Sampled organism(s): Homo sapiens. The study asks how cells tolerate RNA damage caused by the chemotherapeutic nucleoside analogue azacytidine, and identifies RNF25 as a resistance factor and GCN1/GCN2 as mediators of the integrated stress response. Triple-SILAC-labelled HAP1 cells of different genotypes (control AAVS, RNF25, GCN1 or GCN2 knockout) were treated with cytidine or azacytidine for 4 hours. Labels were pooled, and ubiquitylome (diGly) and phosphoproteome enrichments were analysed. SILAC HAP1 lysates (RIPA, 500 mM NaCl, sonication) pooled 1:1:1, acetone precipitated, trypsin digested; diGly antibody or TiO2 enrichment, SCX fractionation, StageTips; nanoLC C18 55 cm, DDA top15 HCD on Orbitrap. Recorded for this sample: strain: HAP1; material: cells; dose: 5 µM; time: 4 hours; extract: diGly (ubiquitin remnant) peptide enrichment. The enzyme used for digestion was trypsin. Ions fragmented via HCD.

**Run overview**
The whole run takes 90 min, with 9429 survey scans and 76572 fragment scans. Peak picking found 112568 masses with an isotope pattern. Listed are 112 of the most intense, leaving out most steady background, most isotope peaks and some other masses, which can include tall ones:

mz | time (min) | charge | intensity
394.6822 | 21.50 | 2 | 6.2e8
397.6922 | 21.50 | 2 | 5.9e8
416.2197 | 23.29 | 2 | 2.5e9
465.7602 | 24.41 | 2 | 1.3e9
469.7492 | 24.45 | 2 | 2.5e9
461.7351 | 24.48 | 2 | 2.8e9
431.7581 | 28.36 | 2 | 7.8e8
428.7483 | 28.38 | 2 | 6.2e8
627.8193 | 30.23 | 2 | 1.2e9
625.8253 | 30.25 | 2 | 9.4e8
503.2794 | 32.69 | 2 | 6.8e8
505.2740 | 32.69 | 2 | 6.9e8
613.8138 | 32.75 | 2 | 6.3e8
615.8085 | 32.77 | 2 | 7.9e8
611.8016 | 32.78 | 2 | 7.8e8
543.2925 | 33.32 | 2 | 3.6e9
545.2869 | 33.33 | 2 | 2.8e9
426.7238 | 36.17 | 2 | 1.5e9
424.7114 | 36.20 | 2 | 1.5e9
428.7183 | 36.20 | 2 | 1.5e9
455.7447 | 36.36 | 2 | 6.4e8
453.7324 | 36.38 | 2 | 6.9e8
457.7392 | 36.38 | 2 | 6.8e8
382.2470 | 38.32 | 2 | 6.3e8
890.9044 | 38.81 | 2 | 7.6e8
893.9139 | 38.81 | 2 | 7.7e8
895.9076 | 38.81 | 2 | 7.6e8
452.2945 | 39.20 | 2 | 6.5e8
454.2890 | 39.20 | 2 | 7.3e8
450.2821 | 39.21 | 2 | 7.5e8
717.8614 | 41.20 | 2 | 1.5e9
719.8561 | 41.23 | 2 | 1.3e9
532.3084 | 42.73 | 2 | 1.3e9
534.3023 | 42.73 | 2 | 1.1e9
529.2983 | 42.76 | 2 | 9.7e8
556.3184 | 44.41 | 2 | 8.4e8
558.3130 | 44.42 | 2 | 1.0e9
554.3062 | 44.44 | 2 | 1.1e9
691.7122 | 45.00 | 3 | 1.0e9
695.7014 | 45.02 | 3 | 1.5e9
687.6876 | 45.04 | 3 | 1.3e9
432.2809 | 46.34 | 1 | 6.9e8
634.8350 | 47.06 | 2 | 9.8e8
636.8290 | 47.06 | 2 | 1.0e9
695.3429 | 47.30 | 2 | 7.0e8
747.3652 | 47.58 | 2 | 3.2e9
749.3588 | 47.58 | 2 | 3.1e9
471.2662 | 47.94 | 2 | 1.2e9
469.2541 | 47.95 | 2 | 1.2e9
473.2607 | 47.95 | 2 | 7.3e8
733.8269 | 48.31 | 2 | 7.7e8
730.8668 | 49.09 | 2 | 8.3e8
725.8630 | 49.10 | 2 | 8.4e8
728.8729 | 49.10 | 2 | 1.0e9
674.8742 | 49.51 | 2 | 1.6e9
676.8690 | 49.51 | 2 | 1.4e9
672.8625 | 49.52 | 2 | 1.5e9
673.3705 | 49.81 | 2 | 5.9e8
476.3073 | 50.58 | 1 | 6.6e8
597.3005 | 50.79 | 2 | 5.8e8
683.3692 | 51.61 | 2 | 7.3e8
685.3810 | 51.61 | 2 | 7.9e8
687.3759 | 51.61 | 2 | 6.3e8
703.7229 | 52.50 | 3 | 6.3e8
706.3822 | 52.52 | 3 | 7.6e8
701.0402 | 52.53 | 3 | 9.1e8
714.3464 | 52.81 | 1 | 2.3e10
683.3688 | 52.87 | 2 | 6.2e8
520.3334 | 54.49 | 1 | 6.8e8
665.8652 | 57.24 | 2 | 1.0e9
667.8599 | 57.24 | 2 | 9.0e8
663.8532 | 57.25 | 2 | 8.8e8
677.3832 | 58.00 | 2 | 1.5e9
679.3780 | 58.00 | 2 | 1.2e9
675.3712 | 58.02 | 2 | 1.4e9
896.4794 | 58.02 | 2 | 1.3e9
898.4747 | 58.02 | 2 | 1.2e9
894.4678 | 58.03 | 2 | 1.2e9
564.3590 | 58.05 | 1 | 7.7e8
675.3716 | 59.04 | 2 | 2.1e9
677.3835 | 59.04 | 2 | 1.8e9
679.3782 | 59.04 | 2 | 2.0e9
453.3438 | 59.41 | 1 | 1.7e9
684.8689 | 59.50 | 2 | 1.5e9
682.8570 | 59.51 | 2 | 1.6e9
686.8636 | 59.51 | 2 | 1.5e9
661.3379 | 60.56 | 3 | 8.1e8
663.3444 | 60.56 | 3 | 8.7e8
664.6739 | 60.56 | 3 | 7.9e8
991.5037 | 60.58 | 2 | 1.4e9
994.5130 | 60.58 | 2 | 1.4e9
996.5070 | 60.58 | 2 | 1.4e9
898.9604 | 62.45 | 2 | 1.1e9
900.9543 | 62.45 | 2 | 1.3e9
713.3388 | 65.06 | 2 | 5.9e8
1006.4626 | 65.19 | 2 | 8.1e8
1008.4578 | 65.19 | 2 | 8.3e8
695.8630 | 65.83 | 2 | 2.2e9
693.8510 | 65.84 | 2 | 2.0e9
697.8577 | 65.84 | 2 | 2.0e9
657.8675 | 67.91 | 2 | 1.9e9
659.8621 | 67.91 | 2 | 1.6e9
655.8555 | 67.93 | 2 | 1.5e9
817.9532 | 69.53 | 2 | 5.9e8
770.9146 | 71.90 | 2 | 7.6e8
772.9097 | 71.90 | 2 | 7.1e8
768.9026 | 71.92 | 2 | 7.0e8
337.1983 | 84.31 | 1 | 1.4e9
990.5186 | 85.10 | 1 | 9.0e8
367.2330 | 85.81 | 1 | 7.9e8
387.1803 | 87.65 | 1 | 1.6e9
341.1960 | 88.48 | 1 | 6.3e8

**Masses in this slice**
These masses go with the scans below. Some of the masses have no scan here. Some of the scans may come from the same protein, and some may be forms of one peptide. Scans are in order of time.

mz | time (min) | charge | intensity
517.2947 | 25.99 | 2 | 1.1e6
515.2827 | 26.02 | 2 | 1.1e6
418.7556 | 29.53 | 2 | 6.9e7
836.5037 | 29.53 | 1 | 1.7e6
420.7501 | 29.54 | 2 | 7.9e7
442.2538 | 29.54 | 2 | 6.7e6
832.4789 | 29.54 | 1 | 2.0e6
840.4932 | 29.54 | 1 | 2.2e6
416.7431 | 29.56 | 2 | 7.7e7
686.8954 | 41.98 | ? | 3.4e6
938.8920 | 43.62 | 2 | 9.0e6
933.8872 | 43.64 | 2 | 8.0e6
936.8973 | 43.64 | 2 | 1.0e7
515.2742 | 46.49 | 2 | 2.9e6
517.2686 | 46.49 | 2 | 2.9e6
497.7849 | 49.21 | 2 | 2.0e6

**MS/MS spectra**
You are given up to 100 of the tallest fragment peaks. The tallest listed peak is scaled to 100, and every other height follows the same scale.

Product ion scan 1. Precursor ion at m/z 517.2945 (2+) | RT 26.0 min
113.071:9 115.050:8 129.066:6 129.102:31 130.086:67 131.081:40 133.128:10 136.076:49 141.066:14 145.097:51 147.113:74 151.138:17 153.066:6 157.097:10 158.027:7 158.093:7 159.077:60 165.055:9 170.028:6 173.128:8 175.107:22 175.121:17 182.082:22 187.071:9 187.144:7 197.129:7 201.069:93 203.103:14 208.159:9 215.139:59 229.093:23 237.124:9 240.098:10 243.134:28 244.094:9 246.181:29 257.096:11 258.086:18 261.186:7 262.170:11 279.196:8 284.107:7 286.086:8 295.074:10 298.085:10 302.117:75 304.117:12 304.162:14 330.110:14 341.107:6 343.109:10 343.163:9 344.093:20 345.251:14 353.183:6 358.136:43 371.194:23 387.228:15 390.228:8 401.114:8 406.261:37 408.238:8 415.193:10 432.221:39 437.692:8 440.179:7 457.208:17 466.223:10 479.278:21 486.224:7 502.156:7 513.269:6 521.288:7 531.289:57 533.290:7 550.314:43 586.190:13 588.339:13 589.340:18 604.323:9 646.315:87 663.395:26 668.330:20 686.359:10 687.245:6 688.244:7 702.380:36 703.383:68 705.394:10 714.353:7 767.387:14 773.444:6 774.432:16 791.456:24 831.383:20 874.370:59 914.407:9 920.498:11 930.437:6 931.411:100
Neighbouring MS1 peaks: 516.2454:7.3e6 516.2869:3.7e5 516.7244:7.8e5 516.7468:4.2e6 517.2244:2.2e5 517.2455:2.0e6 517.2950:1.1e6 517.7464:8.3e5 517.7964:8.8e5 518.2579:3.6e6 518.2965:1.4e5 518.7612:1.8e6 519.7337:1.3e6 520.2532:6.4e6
Proposed peptides:
  LEQIAAEQK[Label:2H(4)] (prob. 0.99)
Peak identities: y1 +K[Label:2H(4)] at 151.138, y2 +Q at 279.196, y3 +E at 408.238, y4 +A at 479.278, y5 +A at 550.314, y6 +I at 663.395, y7 +Q at 791.456, y8 +E at 920.498, b2 +LE at 243.134, b3 +Q at 371.194, y1-H2O at 133.128, y2-H2O at 261.186, y2-NH3 at 262.170, y3-H2O at 390.228, y5-NH3 at 533.290, y7-H2O at 773.444, y7-NH3 at 774.432, y7-H2O++ at 387.228, b3-H2O at 353.183, a2 at 215.139

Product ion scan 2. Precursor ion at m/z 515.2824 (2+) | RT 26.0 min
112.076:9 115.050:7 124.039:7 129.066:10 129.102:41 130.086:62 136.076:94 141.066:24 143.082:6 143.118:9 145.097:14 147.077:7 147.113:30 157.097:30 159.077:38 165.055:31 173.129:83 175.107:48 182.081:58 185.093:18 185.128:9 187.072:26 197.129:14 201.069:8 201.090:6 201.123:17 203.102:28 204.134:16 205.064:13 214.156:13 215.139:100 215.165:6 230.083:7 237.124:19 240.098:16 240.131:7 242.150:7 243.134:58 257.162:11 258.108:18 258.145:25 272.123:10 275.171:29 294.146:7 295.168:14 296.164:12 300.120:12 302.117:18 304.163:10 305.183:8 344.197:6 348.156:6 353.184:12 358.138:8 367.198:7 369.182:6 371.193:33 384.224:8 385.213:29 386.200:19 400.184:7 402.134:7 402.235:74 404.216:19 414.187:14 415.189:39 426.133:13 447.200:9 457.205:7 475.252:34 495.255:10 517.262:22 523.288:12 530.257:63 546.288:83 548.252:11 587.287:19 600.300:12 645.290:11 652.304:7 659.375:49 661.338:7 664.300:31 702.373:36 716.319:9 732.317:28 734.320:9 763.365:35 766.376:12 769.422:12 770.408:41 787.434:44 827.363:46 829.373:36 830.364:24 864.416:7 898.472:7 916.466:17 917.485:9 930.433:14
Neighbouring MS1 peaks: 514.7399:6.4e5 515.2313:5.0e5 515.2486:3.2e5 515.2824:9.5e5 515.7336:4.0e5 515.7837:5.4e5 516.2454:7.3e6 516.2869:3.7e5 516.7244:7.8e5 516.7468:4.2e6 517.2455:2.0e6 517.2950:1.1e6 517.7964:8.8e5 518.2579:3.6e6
Compared with scan 1, the neutral mass is about 4.02 Da lighter. Shared peaks include scan 1's b2 and b3. Moved by the same mass: scan 1's y1 to 147.113, y2 to 275.171, y3 to 404.216, y4 to 475.252, y5 to 546.288.
Proposed peptides:
  LEQIAAEQK (prob. 0.99)
Peak identities: y1 +K at 147.113, y2 +Q at 275.171, y3 +E at 404.216, y4 +A at 475.252, y5 +A at 546.288, y6 +I at 659.375, y7 +Q at 787.434, y8 +E at 916.466, b2 +LE at 243.134, b3 +Q at 371.193, y1-H2O at 129.102, y1-NH3 at 130.086, y2-H2O at 257.162, y2-NH3 at 258.145, y3-H2O at 386.200, y7-H2O at 769.422, y7-NH3 at 770.408, y7-H2O++ at 385.213, y8-H2O at 898.472, b3-H2O at 353.184, a2 at 215.139, internal-AAE at 272.123, internal-QIAA at 384.224, internal-AAEQ at 400.184

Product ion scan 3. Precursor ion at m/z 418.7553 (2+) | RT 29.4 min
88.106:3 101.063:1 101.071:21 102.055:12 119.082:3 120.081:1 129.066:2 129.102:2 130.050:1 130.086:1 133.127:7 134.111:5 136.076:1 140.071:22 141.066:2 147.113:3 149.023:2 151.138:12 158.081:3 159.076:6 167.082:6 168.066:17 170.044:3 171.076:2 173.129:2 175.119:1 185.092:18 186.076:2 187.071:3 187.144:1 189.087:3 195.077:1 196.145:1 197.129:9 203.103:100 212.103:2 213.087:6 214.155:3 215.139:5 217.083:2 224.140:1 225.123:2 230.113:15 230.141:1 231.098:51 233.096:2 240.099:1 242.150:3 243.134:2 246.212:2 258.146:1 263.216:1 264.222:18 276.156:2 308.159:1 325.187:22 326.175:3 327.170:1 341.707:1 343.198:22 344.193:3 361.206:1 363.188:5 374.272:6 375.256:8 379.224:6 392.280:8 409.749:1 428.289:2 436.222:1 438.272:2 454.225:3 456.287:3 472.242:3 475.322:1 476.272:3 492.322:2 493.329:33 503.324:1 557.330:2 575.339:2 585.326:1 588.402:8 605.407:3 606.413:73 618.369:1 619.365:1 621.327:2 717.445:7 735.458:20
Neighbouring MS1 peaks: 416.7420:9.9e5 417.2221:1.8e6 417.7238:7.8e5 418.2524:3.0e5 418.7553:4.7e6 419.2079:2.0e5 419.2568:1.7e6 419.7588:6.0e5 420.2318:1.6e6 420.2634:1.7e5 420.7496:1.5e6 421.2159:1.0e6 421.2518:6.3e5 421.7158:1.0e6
Proposed peptides:
  TELTQIK[Label:2H(4)] (prob. 0.99)
Peak identities: y1 +K[Label:2H(4)] at 151.138, y2 +I at 264.222, y3 +Q at 392.280, y4 +T at 493.329, y5 +L at 606.413, y6 +E at 735.458, b2 +TE at 231.098, y1-H2O at 133.127, y1-NH3 at 134.111, y2-H2O at 246.212, y3-H2O at 374.272, y3-NH3 at 375.256, y4-H2O at 475.322, y5-H2O at 588.402, y6-H2O at 717.445, b2-H2O at 213.087, b3-H2O at 326.175, a2 at 203.103, p-H2O++ at 409.749, internal-LT-CO at 187.144, internal-LT-H2O at 197.129, internal-TQ-H2O at 212.103, internal-QI-CO at 214.155, internal-LT at 215.139, internal-EL-H2O at 225.123, internal-TQ at 230.113, internal-QI at 242.150, internal-EL at 243.134, internal-LTQ-H2O at 325.187, internal-LTQ at 343.198, internal-ELTQ at 472.242, immonium Q at 101.071, immonium E at 102.055

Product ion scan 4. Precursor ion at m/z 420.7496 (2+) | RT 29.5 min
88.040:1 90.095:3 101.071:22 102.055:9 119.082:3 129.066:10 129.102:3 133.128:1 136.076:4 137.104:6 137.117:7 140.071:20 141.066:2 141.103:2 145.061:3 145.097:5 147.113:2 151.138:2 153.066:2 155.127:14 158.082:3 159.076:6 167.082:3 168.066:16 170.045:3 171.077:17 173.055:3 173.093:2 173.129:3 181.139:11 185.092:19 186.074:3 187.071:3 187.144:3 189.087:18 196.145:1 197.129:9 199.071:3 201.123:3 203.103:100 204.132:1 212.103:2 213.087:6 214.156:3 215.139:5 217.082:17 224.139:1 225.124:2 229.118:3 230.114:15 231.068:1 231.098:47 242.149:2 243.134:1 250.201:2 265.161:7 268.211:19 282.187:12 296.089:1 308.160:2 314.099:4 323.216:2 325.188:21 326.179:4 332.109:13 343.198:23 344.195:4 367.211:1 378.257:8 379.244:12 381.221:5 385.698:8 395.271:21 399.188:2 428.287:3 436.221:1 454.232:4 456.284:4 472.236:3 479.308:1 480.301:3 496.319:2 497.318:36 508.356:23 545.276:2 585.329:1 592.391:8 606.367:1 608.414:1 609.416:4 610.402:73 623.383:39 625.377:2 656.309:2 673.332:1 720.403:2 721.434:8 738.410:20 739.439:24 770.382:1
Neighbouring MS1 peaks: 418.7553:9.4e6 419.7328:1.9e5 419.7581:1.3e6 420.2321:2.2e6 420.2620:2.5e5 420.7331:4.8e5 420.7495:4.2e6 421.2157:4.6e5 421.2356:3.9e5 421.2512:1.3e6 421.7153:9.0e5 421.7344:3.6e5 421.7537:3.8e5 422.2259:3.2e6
Against scan 3, this peptide measures about 3.99 Da heavier. The peaks in common include scan 3's b2. Shifted by that mass: that scan's y1 to 155.127, y2 to 268.211, y4 to 497.318, y5 to 610.402, y6 to 739.439.
Proposed peptides:
  TELTQIK[Label:13C(6)15N(2)] (prob. 0.99)
Peak identities: y1 +K[Label:13C(6)15N(2)] at 155.127, y2 +I at 268.211, y4 +TQ at 497.318, y5 +L at 610.402, y6 +E at 739.439, b2 +TE at 231.098, y1-H2O at 137.117, y2-H2O at 250.201, y3-H2O at 378.257, y3-NH3 at 379.244, y4-H2O at 479.308, y5-H2O at 592.391, y6-H2O at 721.434, b2-H2O at 213.087, a2 at 203.103, internal-LTQ-H2O at 325.188, internal-LTQ at 343.198, internal-LTQI at 456.284, immonium Q at 101.071, immonium E at 102.055

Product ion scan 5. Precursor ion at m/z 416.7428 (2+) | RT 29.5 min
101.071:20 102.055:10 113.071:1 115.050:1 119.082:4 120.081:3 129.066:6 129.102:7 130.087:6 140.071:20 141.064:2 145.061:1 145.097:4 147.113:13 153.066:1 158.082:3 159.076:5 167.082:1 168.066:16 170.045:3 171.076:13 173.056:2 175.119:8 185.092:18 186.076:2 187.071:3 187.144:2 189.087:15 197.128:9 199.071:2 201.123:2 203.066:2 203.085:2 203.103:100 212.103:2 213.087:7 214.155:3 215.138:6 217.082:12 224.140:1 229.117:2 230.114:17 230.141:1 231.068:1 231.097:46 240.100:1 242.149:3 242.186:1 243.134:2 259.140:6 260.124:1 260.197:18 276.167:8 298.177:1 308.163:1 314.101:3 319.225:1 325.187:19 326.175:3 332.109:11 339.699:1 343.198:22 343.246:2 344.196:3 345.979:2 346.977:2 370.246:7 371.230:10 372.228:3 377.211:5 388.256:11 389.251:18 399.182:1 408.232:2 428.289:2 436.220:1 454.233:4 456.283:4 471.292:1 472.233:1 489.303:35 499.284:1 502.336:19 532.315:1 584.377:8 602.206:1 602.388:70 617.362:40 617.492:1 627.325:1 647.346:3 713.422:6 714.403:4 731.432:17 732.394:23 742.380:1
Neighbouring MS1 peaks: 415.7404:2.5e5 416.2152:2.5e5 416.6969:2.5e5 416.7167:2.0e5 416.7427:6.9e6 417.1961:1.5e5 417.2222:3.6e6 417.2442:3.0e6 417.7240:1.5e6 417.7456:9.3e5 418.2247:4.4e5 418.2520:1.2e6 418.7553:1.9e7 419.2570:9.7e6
Against scan 3, the neutral mass is about 4.02 Da lighter. Recurring here: that scan's b2. Shifted by that mass: that scan's y1 to 147.113, y2 to 260.197, y3 to 388.256, y4 to 489.303, y5 to 602.388.
Proposed peptides:
  TELTQIK (prob. 0.99)
Peak identities: y1 +K at 147.113, y2 +I at 260.197, y3 +Q at 388.256, y4 +T at 489.303, y5 +L at 602.388, y6 +E at 731.432, b2 +TE at 231.097, y1-H2O at 129.102, y1-NH3 at 130.087, y2-H2O at 242.186, y3-H2O at 370.246, y3-NH3 at 371.230, y4-H2O at 471.292, y5-H2O at 584.377, y6-H2O at 713.422, y6-NH3 at 714.403, b2-H2O at 213.087, b3-H2O at 326.175, a2 at 203.103, p-NH3++ at 408.232, internal-LT-CO at 187.144, internal-LT-H2O at 197.128, internal-TQ-H2O at 212.103, internal-QI-CO at 214.155, internal-LT at 215.138, internal-TQ at 230.114, internal-QI at 242.149, internal-EL at 243.134, internal-LTQ-H2O at 325.187, internal-LTQ at 343.198, internal-LTQI at 456.283, immonium Q at 101.071, immonium E at 102.055
Probable co-eluting peptide: TDDLITR, 2+, precursor 417.22. Ions: y1 at 175.119, b2 at 217.082, y2 at 276.167, b3 at 332.109, y3 at 389.251, y4 at 502.336, y5 at 617.362, y6 at 732.394

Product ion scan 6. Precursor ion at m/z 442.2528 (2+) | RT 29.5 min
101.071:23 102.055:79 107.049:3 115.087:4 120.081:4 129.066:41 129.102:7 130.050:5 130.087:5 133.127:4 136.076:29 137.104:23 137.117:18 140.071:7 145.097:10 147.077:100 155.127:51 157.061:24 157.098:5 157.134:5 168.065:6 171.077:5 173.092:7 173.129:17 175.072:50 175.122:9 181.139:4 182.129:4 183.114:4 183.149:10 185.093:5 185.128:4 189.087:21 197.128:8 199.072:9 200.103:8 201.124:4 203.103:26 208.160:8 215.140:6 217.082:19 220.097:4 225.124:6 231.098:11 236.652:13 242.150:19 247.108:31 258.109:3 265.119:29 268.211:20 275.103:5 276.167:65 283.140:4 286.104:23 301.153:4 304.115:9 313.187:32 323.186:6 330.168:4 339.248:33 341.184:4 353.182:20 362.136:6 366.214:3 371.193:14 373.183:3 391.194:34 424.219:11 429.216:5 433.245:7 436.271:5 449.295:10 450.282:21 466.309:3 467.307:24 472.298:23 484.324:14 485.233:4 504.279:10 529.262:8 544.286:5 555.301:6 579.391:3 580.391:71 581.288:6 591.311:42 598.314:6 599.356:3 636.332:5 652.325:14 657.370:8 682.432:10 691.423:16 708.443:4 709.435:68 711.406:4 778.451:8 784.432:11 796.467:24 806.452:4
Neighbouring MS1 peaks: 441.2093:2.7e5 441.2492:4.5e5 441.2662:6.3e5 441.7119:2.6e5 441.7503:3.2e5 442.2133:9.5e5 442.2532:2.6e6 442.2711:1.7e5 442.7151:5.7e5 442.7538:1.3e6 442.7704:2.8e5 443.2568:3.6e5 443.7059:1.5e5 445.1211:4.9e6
Proposed peptides:
  SSELQAIK[Label:13C(6)15N(2)] (prob. 0.99)
Peak identities: y1 +K[Label:13C(6)15N(2)] at 155.127, y2 +I at 268.211, y3 +A at 339.248, y4 +Q at 467.307, y5 +L at 580.391, y6 +E at 709.435, y7 +S at 796.467, b2 +SS at 175.072, b3 +E at 304.115, y1-H2O at 137.117, y4-H2O at 449.295, y4-NH3 at 450.282, y6-H2O at 691.423, y7-H2O at 778.451, b2-H2O at 157.061, b3-H2O at 286.104, a2 at 147.077, p-H2O++ at 433.245, internal-LQA at 313.187, internal-SEL at 330.168, internal-ELQ-H2O at 353.182, internal-ELQ at 371.193, immonium Q at 101.071, immonium E at 102.055

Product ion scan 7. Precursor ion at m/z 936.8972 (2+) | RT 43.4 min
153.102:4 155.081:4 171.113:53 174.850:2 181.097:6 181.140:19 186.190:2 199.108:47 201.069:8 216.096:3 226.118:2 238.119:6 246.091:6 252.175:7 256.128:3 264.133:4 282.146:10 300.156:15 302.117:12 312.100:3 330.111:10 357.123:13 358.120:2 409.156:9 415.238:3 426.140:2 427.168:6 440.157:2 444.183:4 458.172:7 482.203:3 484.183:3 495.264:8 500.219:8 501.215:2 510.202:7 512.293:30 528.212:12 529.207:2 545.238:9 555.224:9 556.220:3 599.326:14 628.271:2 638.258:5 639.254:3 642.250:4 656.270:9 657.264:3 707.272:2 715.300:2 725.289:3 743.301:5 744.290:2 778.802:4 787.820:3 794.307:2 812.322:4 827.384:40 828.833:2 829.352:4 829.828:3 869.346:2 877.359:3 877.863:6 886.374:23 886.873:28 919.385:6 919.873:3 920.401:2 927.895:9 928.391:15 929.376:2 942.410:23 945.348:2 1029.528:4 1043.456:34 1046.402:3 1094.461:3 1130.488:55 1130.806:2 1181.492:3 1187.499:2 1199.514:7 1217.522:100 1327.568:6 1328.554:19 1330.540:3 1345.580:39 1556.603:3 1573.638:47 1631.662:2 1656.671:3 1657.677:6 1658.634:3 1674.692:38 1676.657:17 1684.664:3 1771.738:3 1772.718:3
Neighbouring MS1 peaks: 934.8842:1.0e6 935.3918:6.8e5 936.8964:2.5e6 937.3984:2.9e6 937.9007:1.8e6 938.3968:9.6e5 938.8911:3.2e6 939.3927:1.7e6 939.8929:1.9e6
Proposed peptides:
  TPTC[+125.0477]QSSTDC[+125.0477]SPYAR[+6.0201] (prob. 0.90)
Peak identities: y1 +R[+6.0201] at 181.140, y2 +A at 252.175, y3 +Y at 415.238, y4 +P at 512.293, y5 +S at 599.326, y6 +C[+125.0477] at 827.384, y7 +D at 942.410, y8 +T at 1043.456, y9 +S at 1130.488, y10 +S at 1217.522, y11 +Q at 1345.580, y12 +C[+125.0477] at 1573.638, y13 +T at 1674.692, y14 +P at 1771.738, y14++ at 886.374, b2 +TP at 199.108, b3 +T at 300.156, b4 +C[+125.0477] at 528.212, b5 +Q at 656.270, b6 +S at 743.301, b9 +STD at 1046.402, y4-NH3 at 495.264, y10-H2O at 1199.514, y11-H2O at 1327.568, y11-NH3 at 1328.554, y12-NH3 at 1556.603, y12-NH3++ at 778.802, y13-H2O at 1656.671, y13-H2O++ at 828.833, y14-H2O++ at 877.359, y14-NH3++ at 877.863, b2-H2O at 181.097, b3-H2O at 282.146, b4-H2O at 510.202, b5-H2O at 638.258, b6-H2O at 725.289, b7-H2O at 812.322, a2 at 171.113, a4 at 500.219, p-H2O++ at 927.895, p-NH3++ at 928.391, internal-TC[+125.0477]-CO at 302.117, internal-TC[+125.0477]-H2O at 312.100, internal-TC[+125.0477] at 330.111, internal-C[+125.0477]Q at 357.123, internal-PTC[+125.0477]-H2O at 409.156, internal-PTC[+125.0477] at 427.168, internal-TC[+125.0477]Q-H2O at 440.157, internal-TC[+125.0477]Q at 458.172, internal-PTC[+125.0477]Q at 555.224, y14++ M+1 at 886.873

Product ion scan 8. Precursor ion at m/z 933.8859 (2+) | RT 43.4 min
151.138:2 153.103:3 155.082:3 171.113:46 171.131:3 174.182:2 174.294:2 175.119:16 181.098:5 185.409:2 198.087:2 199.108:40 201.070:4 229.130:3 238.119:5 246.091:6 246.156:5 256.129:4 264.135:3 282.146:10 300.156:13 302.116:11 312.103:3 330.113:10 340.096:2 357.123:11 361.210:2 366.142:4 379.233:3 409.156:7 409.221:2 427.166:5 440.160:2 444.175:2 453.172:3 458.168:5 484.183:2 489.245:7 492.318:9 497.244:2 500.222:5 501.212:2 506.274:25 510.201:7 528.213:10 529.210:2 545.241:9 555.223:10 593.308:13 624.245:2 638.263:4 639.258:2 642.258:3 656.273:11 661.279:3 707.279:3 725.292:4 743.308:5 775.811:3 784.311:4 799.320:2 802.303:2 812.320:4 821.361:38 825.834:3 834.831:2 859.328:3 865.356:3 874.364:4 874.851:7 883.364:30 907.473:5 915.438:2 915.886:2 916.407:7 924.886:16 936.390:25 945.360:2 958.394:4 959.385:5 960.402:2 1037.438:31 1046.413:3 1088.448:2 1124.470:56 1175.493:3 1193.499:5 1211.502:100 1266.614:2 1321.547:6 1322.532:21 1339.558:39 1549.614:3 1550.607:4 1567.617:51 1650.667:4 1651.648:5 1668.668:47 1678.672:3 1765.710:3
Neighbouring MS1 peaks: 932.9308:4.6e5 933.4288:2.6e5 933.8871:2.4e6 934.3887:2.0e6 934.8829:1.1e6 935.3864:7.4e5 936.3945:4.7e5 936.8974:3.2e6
Against scan 7, the neutral mass is about 6.02 Da lighter. Recurring here: scan 7's b2, b3, b4, b5, b6 and b9. Shifted by that mass: scan 7's y1 to 175.119, y2 to 246.156, y3 to 409.221, y4 to 506.274, y5 to 593.308.
Proposed peptides:
  TPTC[+125.0477]QSSTDC[+125.0477]SPYAR (prob. 0.90)
Peak identities: y1 +R at 175.119, y2 +A at 246.156, y3 +Y at 409.221, y4 +P at 506.274, y5 +S at 593.308, y6 +C[+125.0477] at 821.361, y7 +D at 936.390, y8 +T at 1037.438, y9 +S at 1124.470, y10 +S at 1211.502, y11 +Q at 1339.558, y12 +C[+125.0477] at 1567.617, y12++ at 784.311, y13 +T at 1668.668, y13++ at 834.831, y14 +P at 1765.710, y14++ at 883.364, b2 +TP at 199.108, b3 +T at 300.156, b4 +C[+125.0477] at 528.213, b5 +Q at 656.273, b6 +S at 743.308, b9 +STD at 1046.413, y2-NH3 at 229.130, y4-NH3 at 489.245, y10-H2O at 1193.499, y11-H2O at 1321.547, y11-NH3 at 1322.532, y11-H2O++ at 661.279, y12-H2O at 1549.614, y13-H2O at 1650.667, y13-NH3 at 1651.648, y13-H2O++ at 825.834, y14-H2O++ at 874.364, y14-NH3++ at 874.851, b2-H2O at 181.098, b3-H2O at 282.146, b4-H2O at 510.201, b5-H2O at 638.263, b6-H2O at 725.292, b7-H2O at 812.320, a2 at 171.113, a4 at 500.222, p-H2O++ at 924.886, internal-TC[+125.0477]-CO at 302.116, internal-TC[+125.0477]-H2O at 312.103, internal-TC[+125.0477] at 330.113, internal-C[+125.0477]Q at 357.123, internal-PTC[+125.0477]-H2O at 409.156, internal-PTC[+125.0477] at 427.166, internal-TC[+125.0477]Q-H2O at 440.160, internal-TC[+125.0477]Q at 458.168, internal-PTC[+125.0477]Q at 555.223, internal-PTC[+125.0477]QS at 642.258, y12-H2O M+1 at 1550.607

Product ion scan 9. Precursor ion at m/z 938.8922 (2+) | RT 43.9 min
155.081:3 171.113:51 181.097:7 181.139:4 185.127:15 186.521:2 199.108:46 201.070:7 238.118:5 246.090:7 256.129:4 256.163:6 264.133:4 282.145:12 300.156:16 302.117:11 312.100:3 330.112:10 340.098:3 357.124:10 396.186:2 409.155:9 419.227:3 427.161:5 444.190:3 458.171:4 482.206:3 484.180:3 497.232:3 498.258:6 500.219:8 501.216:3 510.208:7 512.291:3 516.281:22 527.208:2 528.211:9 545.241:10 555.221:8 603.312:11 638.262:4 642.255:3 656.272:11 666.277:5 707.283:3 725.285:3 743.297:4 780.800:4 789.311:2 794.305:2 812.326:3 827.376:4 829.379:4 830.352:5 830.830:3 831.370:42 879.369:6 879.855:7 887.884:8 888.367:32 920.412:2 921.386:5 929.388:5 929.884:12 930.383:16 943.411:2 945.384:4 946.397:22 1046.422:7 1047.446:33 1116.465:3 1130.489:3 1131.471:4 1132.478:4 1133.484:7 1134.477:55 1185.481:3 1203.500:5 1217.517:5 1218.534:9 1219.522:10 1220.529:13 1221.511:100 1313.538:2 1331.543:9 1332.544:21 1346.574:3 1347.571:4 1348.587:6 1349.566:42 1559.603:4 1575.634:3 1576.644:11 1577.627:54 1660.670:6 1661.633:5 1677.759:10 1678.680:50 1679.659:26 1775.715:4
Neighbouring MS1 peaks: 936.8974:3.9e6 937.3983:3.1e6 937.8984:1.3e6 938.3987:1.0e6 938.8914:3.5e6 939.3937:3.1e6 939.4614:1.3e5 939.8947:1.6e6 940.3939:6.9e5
Relative to scan 8, this peptide measures about 10.01 Da heavier. The peaks in common include that scan's b2, b3, b4, b5 and b6. Shifted by that mass: that scan's y1 to 185.127, y2 to 256.163, y3 to 419.227, y4 to 516.281, y5 to 603.312.
Proposed peptides:
  TPTC[+125.0477]QSSTDC[+125.0477]SPYAR[+10.0083] (prob. 0.90)
Peak identities: y1 +R[+10.0083] at 185.127, y2 +A at 256.163, y3 +Y at 419.227, y4 +P at 516.281, y5 +S at 603.312, y6 +C[+125.0477] at 831.370, y7 +D at 946.397, y8 +T at 1047.446, y9 +S at 1134.477, y10 +S at 1221.511, y11 +Q at 1349.566, y12 +C[+125.0477] at 1577.627, y12++ at 789.311, y13 +T at 1678.680, y14 +P at 1775.715, y14++ at 888.367, b2 +TP at 199.108, b3 +T at 300.156, b4 +C[+125.0477] at 528.211, b5 +Q at 656.272, b6 +S at 743.297, y9-H2O at 1116.465, y10-H2O at 1203.500, y11-NH3 at 1332.544, y11-H2O++ at 666.277, y12-H2O at 1559.603, y12-NH3++ at 780.800, y13-H2O at 1660.670, y13-NH3 at 1661.633, y13-H2O++ at 830.830, y14-H2O++ at 879.369, y14-NH3++ at 879.855, b2-H2O at 181.097, b3-H2O at 282.145, b4-H2O at 510.208, b5-H2O at 638.262, b6-H2O at 725.285, b7-H2O at 812.326, a2 at 171.113, a4 at 500.219, p-H2O++ at 929.884, p-NH3++ at 930.383, internal-TC[+125.0477]-CO at 302.117, internal-TC[+125.0477]-H2O at 312.100, internal-TC[+125.0477] at 330.112, internal-C[+125.0477]Q at 357.124, internal-TC[+125.0477]Q at 458.171, internal-PTC[+125.0477]Q at 555.221, internal-PTC[+125.0477]QS at 642.255

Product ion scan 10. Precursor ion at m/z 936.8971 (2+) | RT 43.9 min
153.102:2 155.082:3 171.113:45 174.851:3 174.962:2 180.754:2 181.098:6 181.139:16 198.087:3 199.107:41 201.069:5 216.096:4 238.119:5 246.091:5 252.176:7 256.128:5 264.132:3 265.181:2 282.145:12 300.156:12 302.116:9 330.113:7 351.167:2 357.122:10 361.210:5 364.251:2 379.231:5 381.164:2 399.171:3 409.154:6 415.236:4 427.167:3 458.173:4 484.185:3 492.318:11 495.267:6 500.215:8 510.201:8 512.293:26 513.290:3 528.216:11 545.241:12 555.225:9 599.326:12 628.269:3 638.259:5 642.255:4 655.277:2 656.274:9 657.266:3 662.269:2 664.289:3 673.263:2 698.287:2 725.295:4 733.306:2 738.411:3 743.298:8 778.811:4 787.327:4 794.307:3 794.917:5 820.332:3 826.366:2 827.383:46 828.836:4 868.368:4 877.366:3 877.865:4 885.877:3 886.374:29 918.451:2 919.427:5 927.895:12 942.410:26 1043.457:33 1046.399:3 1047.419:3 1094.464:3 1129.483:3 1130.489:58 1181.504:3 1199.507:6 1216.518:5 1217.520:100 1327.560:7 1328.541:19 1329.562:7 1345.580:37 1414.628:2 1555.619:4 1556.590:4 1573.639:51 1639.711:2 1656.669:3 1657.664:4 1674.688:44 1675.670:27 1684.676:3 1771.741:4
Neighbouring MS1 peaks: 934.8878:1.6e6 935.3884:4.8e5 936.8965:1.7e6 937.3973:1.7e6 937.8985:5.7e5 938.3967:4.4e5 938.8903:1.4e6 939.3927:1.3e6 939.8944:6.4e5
The same precursor as scan 7 and at about the same time. Shared peaks include that scan's y8, y9, y10, y11, y12, y13, y14 and y14++.
Proposed peptides:
  TPTC[+125.0477]QSSTDC[+125.0477]SPYAR[+6.0201] (prob. 0.90)
Peak identities: y1 +R[+6.0201] at 181.139, y2 +A at 252.176, y3 +Y at 415.236, y4 +P at 512.293, y5 +S at 599.326, y6 +C[+125.0477] at 827.383, y7 +D at 942.410, y8 +T at 1043.457, y9 +S at 1130.489, y10 +S at 1217.520, y11 +Q at 1345.580, y12 +C[+125.0477] at 1573.639, y12++ at 787.327, y13 +T at 1674.688, y14 +P at 1771.741, y14++ at 886.374, b2 +TP at 199.107, b3 +T at 300.156, b4 +C[+125.0477] at 528.216, b5 +Q at 656.274, b6 +S at 743.298, y4-NH3 at 495.267, y10-H2O at 1199.507, y11-H2O at 1327.560, y11-H2O++ at 664.289, y12-H2O at 1555.619, y12-NH3++ at 778.811, y13-H2O at 1656.669, y13-NH3 at 1657.664, y13-H2O++ at 828.836, y14-H2O++ at 877.366, y14-NH3++ at 877.865, b2-H2O at 181.098, b3-H2O at 282.145, b4-H2O at 510.201, b5-H2O at 638.259, b6-H2O at 725.295, a2 at 171.113, a4 at 500.215, p-H2O++ at 927.895, internal-QS-H2O at 198.087, internal-QS at 216.096, internal-TC[+125.0477]-CO at 302.116, internal-TC[+125.0477] at 330.113, internal-C[+125.0477]Q at 357.122, internal-PTC[+125.0477]-H2O at 409.154, internal-PTC[+125.0477] at 427.167, internal-TC[+125.0477]Q at 458.173, internal-PTC[+125.0477]Q at 555.225, internal-PTC[+125.0477]QS at 642.255

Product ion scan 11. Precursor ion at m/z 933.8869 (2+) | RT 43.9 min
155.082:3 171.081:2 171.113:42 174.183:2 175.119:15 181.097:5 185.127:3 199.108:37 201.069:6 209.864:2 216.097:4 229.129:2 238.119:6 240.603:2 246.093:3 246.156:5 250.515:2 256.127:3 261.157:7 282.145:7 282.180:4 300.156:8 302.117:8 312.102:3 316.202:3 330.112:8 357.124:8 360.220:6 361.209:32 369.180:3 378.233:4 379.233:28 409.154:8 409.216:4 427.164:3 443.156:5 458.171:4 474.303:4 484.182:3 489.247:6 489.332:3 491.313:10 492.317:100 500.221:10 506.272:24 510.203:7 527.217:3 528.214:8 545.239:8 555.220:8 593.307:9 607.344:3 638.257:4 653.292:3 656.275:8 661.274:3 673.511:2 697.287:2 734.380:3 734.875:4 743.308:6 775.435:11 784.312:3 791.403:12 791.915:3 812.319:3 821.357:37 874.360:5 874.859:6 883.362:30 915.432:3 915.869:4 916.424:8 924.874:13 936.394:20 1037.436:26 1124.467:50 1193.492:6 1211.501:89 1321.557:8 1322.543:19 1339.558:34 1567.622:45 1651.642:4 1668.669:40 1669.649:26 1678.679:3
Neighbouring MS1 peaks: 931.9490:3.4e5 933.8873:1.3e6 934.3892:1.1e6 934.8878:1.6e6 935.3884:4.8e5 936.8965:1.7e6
The same precursor as scan 8 and at about the same time. The peaks in common include that scan's y8, y9, y10, y11, y12, y12++, y13 and y14++.
Proposed peptides:
  TPTC[+125.0477]QSSTDC[+125.0477]SPYAR (prob. 0.90)
Peak identities: y1 +R at 175.119, y2 +A at 246.156, y3 +Y at 409.216, y4 +P at 506.272, y5 +S at 593.307, y6 +C[+125.0477] at 821.357, y7 +D at 936.394, y8 +T at 1037.436, y9 +S at 1124.467, y10 +S at 1211.501, y11 +Q at 1339.558, y12 +C[+125.0477] at 1567.622, y12++ at 784.312, y13 +T at 1668.669, y14++ +P at 883.362, b2 +TP at 199.108, b3 +T at 300.156, b4 +C[+125.0477] at 528.214, b5 +Q at 656.275, b6 +S at 743.308, y2-NH3 at 229.129, y4-NH3 at 489.247, y10-H2O at 1193.492, y11-H2O at 1321.557, y11-NH3 at 1322.543, y11-H2O++ at 661.274, y13-NH3 at 1651.642, y14-H2O++ at 874.360, b2-H2O at 181.097, b3-H2O at 282.145, b4-H2O at 510.203, b5-H2O at 638.257, b7-H2O at 812.319, a2 at 171.113, a4 at 500.221, p-H2O++ at 924.874, internal-QS at 216.097, internal-TC[+125.0477]-CO at 302.117, internal-TC[+125.0477]-H2O at 312.102, internal-TC[+125.0477] at 330.112, internal-C[+125.0477]Q at 357.124, internal-PTC[+125.0477]-H2O at 409.154, internal-PTC[+125.0477] at 427.164, internal-TC[+125.0477]Q at 458.171, internal-PTC[+125.0477]Q at 555.220, y14-H2O++ M+1 at 874.859

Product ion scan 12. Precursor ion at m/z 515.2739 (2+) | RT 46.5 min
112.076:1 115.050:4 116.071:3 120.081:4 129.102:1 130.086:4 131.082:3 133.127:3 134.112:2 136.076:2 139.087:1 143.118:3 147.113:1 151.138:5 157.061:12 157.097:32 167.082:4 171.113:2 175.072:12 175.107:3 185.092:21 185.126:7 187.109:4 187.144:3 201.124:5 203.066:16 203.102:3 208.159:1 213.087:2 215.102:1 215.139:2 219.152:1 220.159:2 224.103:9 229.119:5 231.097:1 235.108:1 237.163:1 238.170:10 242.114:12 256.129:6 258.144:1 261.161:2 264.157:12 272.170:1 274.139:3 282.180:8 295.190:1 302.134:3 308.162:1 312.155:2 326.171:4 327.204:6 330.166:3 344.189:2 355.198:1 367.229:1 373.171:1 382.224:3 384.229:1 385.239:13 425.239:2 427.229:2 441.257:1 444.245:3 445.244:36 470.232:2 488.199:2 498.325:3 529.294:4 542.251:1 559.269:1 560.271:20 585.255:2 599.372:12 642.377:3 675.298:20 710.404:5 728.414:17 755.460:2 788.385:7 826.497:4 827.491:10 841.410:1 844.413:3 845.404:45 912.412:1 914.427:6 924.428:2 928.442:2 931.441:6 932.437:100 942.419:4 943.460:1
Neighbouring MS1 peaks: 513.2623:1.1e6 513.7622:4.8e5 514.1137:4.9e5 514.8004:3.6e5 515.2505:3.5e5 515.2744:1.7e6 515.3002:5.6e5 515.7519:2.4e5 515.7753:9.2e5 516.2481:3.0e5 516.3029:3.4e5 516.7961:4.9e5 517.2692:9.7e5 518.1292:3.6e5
Proposed peptides:
  SDVETIFSK[Label:2H(4)] (prob. 0.99)
Peak identities: y1 +K[Label:2H(4)] at 151.138, y2 +S at 238.170, y3 +F at 385.239, y4 +I at 498.325, y5 +T at 599.372, y6 +E at 728.414, y7 +V at 827.491, b2 +SD at 203.066, b3 +V at 302.134, y1-H2O at 133.127, y1-NH3 at 134.112, y2-H2O at 220.159, y3-H2O at 367.229, y6-H2O at 710.404, a2 at 175.072, a3 at 274.139, immonium F at 120.081

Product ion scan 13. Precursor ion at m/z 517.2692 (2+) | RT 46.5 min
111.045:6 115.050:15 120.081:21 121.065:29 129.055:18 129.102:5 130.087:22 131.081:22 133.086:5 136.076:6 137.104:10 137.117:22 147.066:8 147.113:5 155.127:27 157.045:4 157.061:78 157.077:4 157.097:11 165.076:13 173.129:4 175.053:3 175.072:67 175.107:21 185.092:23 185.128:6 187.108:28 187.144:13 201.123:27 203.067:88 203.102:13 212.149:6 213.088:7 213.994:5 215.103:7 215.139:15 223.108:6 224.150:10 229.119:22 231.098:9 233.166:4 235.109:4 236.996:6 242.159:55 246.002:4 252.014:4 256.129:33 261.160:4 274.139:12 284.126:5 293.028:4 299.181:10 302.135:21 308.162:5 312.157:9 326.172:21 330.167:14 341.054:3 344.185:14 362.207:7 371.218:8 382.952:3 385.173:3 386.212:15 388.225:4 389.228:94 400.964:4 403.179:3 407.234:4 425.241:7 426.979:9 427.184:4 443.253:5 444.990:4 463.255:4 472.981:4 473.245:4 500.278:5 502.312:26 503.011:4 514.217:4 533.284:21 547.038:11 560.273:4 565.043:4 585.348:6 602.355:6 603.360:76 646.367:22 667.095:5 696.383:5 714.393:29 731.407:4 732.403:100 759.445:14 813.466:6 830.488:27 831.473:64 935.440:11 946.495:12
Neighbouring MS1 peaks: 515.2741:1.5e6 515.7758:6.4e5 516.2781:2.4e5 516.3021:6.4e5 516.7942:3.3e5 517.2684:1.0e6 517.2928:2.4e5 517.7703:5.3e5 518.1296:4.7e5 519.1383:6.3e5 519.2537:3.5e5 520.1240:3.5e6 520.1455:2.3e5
Relative to scan 12, the neutral mass is about 3.99 Da heavier. Recurring here: scan 12's b2 and b3. Shifted by that mass: that scan's y1 to 155.127, y2 to 242.159, y3 to 389.228, y4 to 502.312, y5 to 603.360.
Proposed peptides:
  SDVETIFSK[Label:13C(6)15N(2)] (prob. 0.99)
Peak identities: y1 +K[Label:13C(6)15N(2)] at 155.127, y2 +S at 242.159, y3 +F at 389.228, y4 +I at 502.312, y5 +T at 603.360, y6 +E at 732.403, y7 +V at 831.473, y8 +D at 946.495, b2 +SD at 203.067, b3 +V at 302.135, y1-H2O at 137.117, y2-H2O at 224.150, y3-H2O at 371.218, y5-H2O at 585.348, y6-H2O at 714.393, y7-H2O at 813.466, y7-H2O++ at 407.234, b3-H2O at 284.126, b5-H2O at 514.217, a2 at 175.072, a3 at 274.139, internal-DV-CO at 187.108, internal-TI-CO at 187.144, internal-VE-CO at 201.123, internal-ET-CO at 203.102, internal-ET-H2O at 213.088, internal-DV at 215.103, internal-TI at 215.139, internal-VE at 229.119, internal-ET at 231.098, internal-IF-CO at 233.166, internal-FS at 235.109, internal-IF at 261.160, internal-VET-H2O at 312.157, internal-ETI-H2O at 326.172, internal-VET at 330.167, internal-ETI at 344.185, internal-TIF at 362.207, internal-VETI at 443.253, immonium F at 120.081

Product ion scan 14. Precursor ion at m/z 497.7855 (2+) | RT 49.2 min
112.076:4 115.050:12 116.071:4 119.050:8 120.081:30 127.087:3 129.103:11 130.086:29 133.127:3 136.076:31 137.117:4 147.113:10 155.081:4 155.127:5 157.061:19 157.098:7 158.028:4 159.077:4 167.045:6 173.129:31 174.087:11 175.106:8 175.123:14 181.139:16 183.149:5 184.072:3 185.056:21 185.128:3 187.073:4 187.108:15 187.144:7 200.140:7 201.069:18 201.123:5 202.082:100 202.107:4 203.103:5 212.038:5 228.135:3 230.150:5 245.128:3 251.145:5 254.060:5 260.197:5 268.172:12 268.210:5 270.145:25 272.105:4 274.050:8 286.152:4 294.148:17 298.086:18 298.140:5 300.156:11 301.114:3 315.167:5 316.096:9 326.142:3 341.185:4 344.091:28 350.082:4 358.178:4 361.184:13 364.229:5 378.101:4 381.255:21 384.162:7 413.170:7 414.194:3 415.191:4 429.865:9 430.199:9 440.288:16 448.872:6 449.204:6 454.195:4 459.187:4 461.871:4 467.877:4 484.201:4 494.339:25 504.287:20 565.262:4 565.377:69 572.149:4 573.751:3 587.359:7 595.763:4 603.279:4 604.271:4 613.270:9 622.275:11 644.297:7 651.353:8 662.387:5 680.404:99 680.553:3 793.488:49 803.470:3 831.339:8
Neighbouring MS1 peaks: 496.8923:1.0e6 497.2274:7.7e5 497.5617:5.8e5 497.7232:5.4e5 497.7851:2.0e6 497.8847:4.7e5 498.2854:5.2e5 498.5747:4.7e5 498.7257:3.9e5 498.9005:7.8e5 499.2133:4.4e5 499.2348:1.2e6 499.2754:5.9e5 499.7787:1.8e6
Proposed peptides:
  SNIDALLSR[Label:13C(6)] (prob. 0.99)
Peak identities: y1 +R[Label:13C(6)] at 181.139, y2 +S at 268.172, y3 +L at 381.255, y4 +L at 494.339, y5 +A at 565.377, y6 +D at 680.404, y7 +I at 793.488, b2 +SN at 202.082, b3 +I at 315.167, y2-NH3 at 251.145, y3-NH3 at 364.229, y6-H2O at 662.387, b2-H2O at 184.072, b2-NH3 at 185.056, b3-NH3 at 298.140, b4-NH3 at 413.170, b5-NH3 at 484.201, a2 at 174.087, internal-DA-CO at 159.077, internal-LS-CO at 173.129, internal-AL at 185.128, internal-DA at 187.073, internal-NI-CO at 200.140, internal-LS at 201.123, internal-NI at 228.135, internal-IDA at 300.156

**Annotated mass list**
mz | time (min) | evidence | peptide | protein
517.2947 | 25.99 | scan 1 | LEQIAAEQK[Label:2H(4)] | RALY
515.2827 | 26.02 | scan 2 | LEQIAAEQK | RALY
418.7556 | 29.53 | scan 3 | TELTQIK[Label:2H(4)] | RALY
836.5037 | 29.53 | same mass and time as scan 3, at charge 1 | TELTQIK[Label:2H(4)] | RALY
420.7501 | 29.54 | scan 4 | TELTQIK[Label:13C(6)15N(2)] | RALY
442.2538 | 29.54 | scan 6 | SSELQAIK[Label:13C(6)15N(2)] | RALY
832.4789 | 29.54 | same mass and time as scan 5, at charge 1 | TELTQIK | RALY
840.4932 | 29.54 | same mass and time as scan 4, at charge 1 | TELTQIK[Label:13C(6)15N(2)] | RALY
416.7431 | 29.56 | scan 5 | TELTQIK | RALY
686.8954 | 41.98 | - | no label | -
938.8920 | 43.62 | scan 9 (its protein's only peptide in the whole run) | TPTC[+125.0477]QSSTDC[+125.0477]SPYAR[+10.0083] | KIF20A (rests on one peptide)
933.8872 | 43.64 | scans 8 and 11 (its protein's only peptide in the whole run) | TPTC[+125.0477]QSSTDC[+125.0477]SPYAR | KIF20A (rests on one peptide)
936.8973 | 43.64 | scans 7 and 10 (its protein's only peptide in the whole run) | TPTC[+125.0477]QSSTDC[+125.0477]SPYAR[+6.0201] | KIF20A (rests on one peptide)
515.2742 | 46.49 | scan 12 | SDVETIFSK[Label:2H(4)] | RALY
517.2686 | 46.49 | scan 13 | SDVETIFSK[Label:13C(6)15N(2)] | RALY
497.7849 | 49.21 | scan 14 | SNIDALLSR[Label:13C(6)] | RALY

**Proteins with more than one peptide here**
- Scans 1, 2, 3, 4, 5, 6, 12, 13 and 14: 5 peptides of RNA-binding protein Raly (RALY, Q9UKM9). These scans cover residues 36-44 and 184-216 of its 306 residues.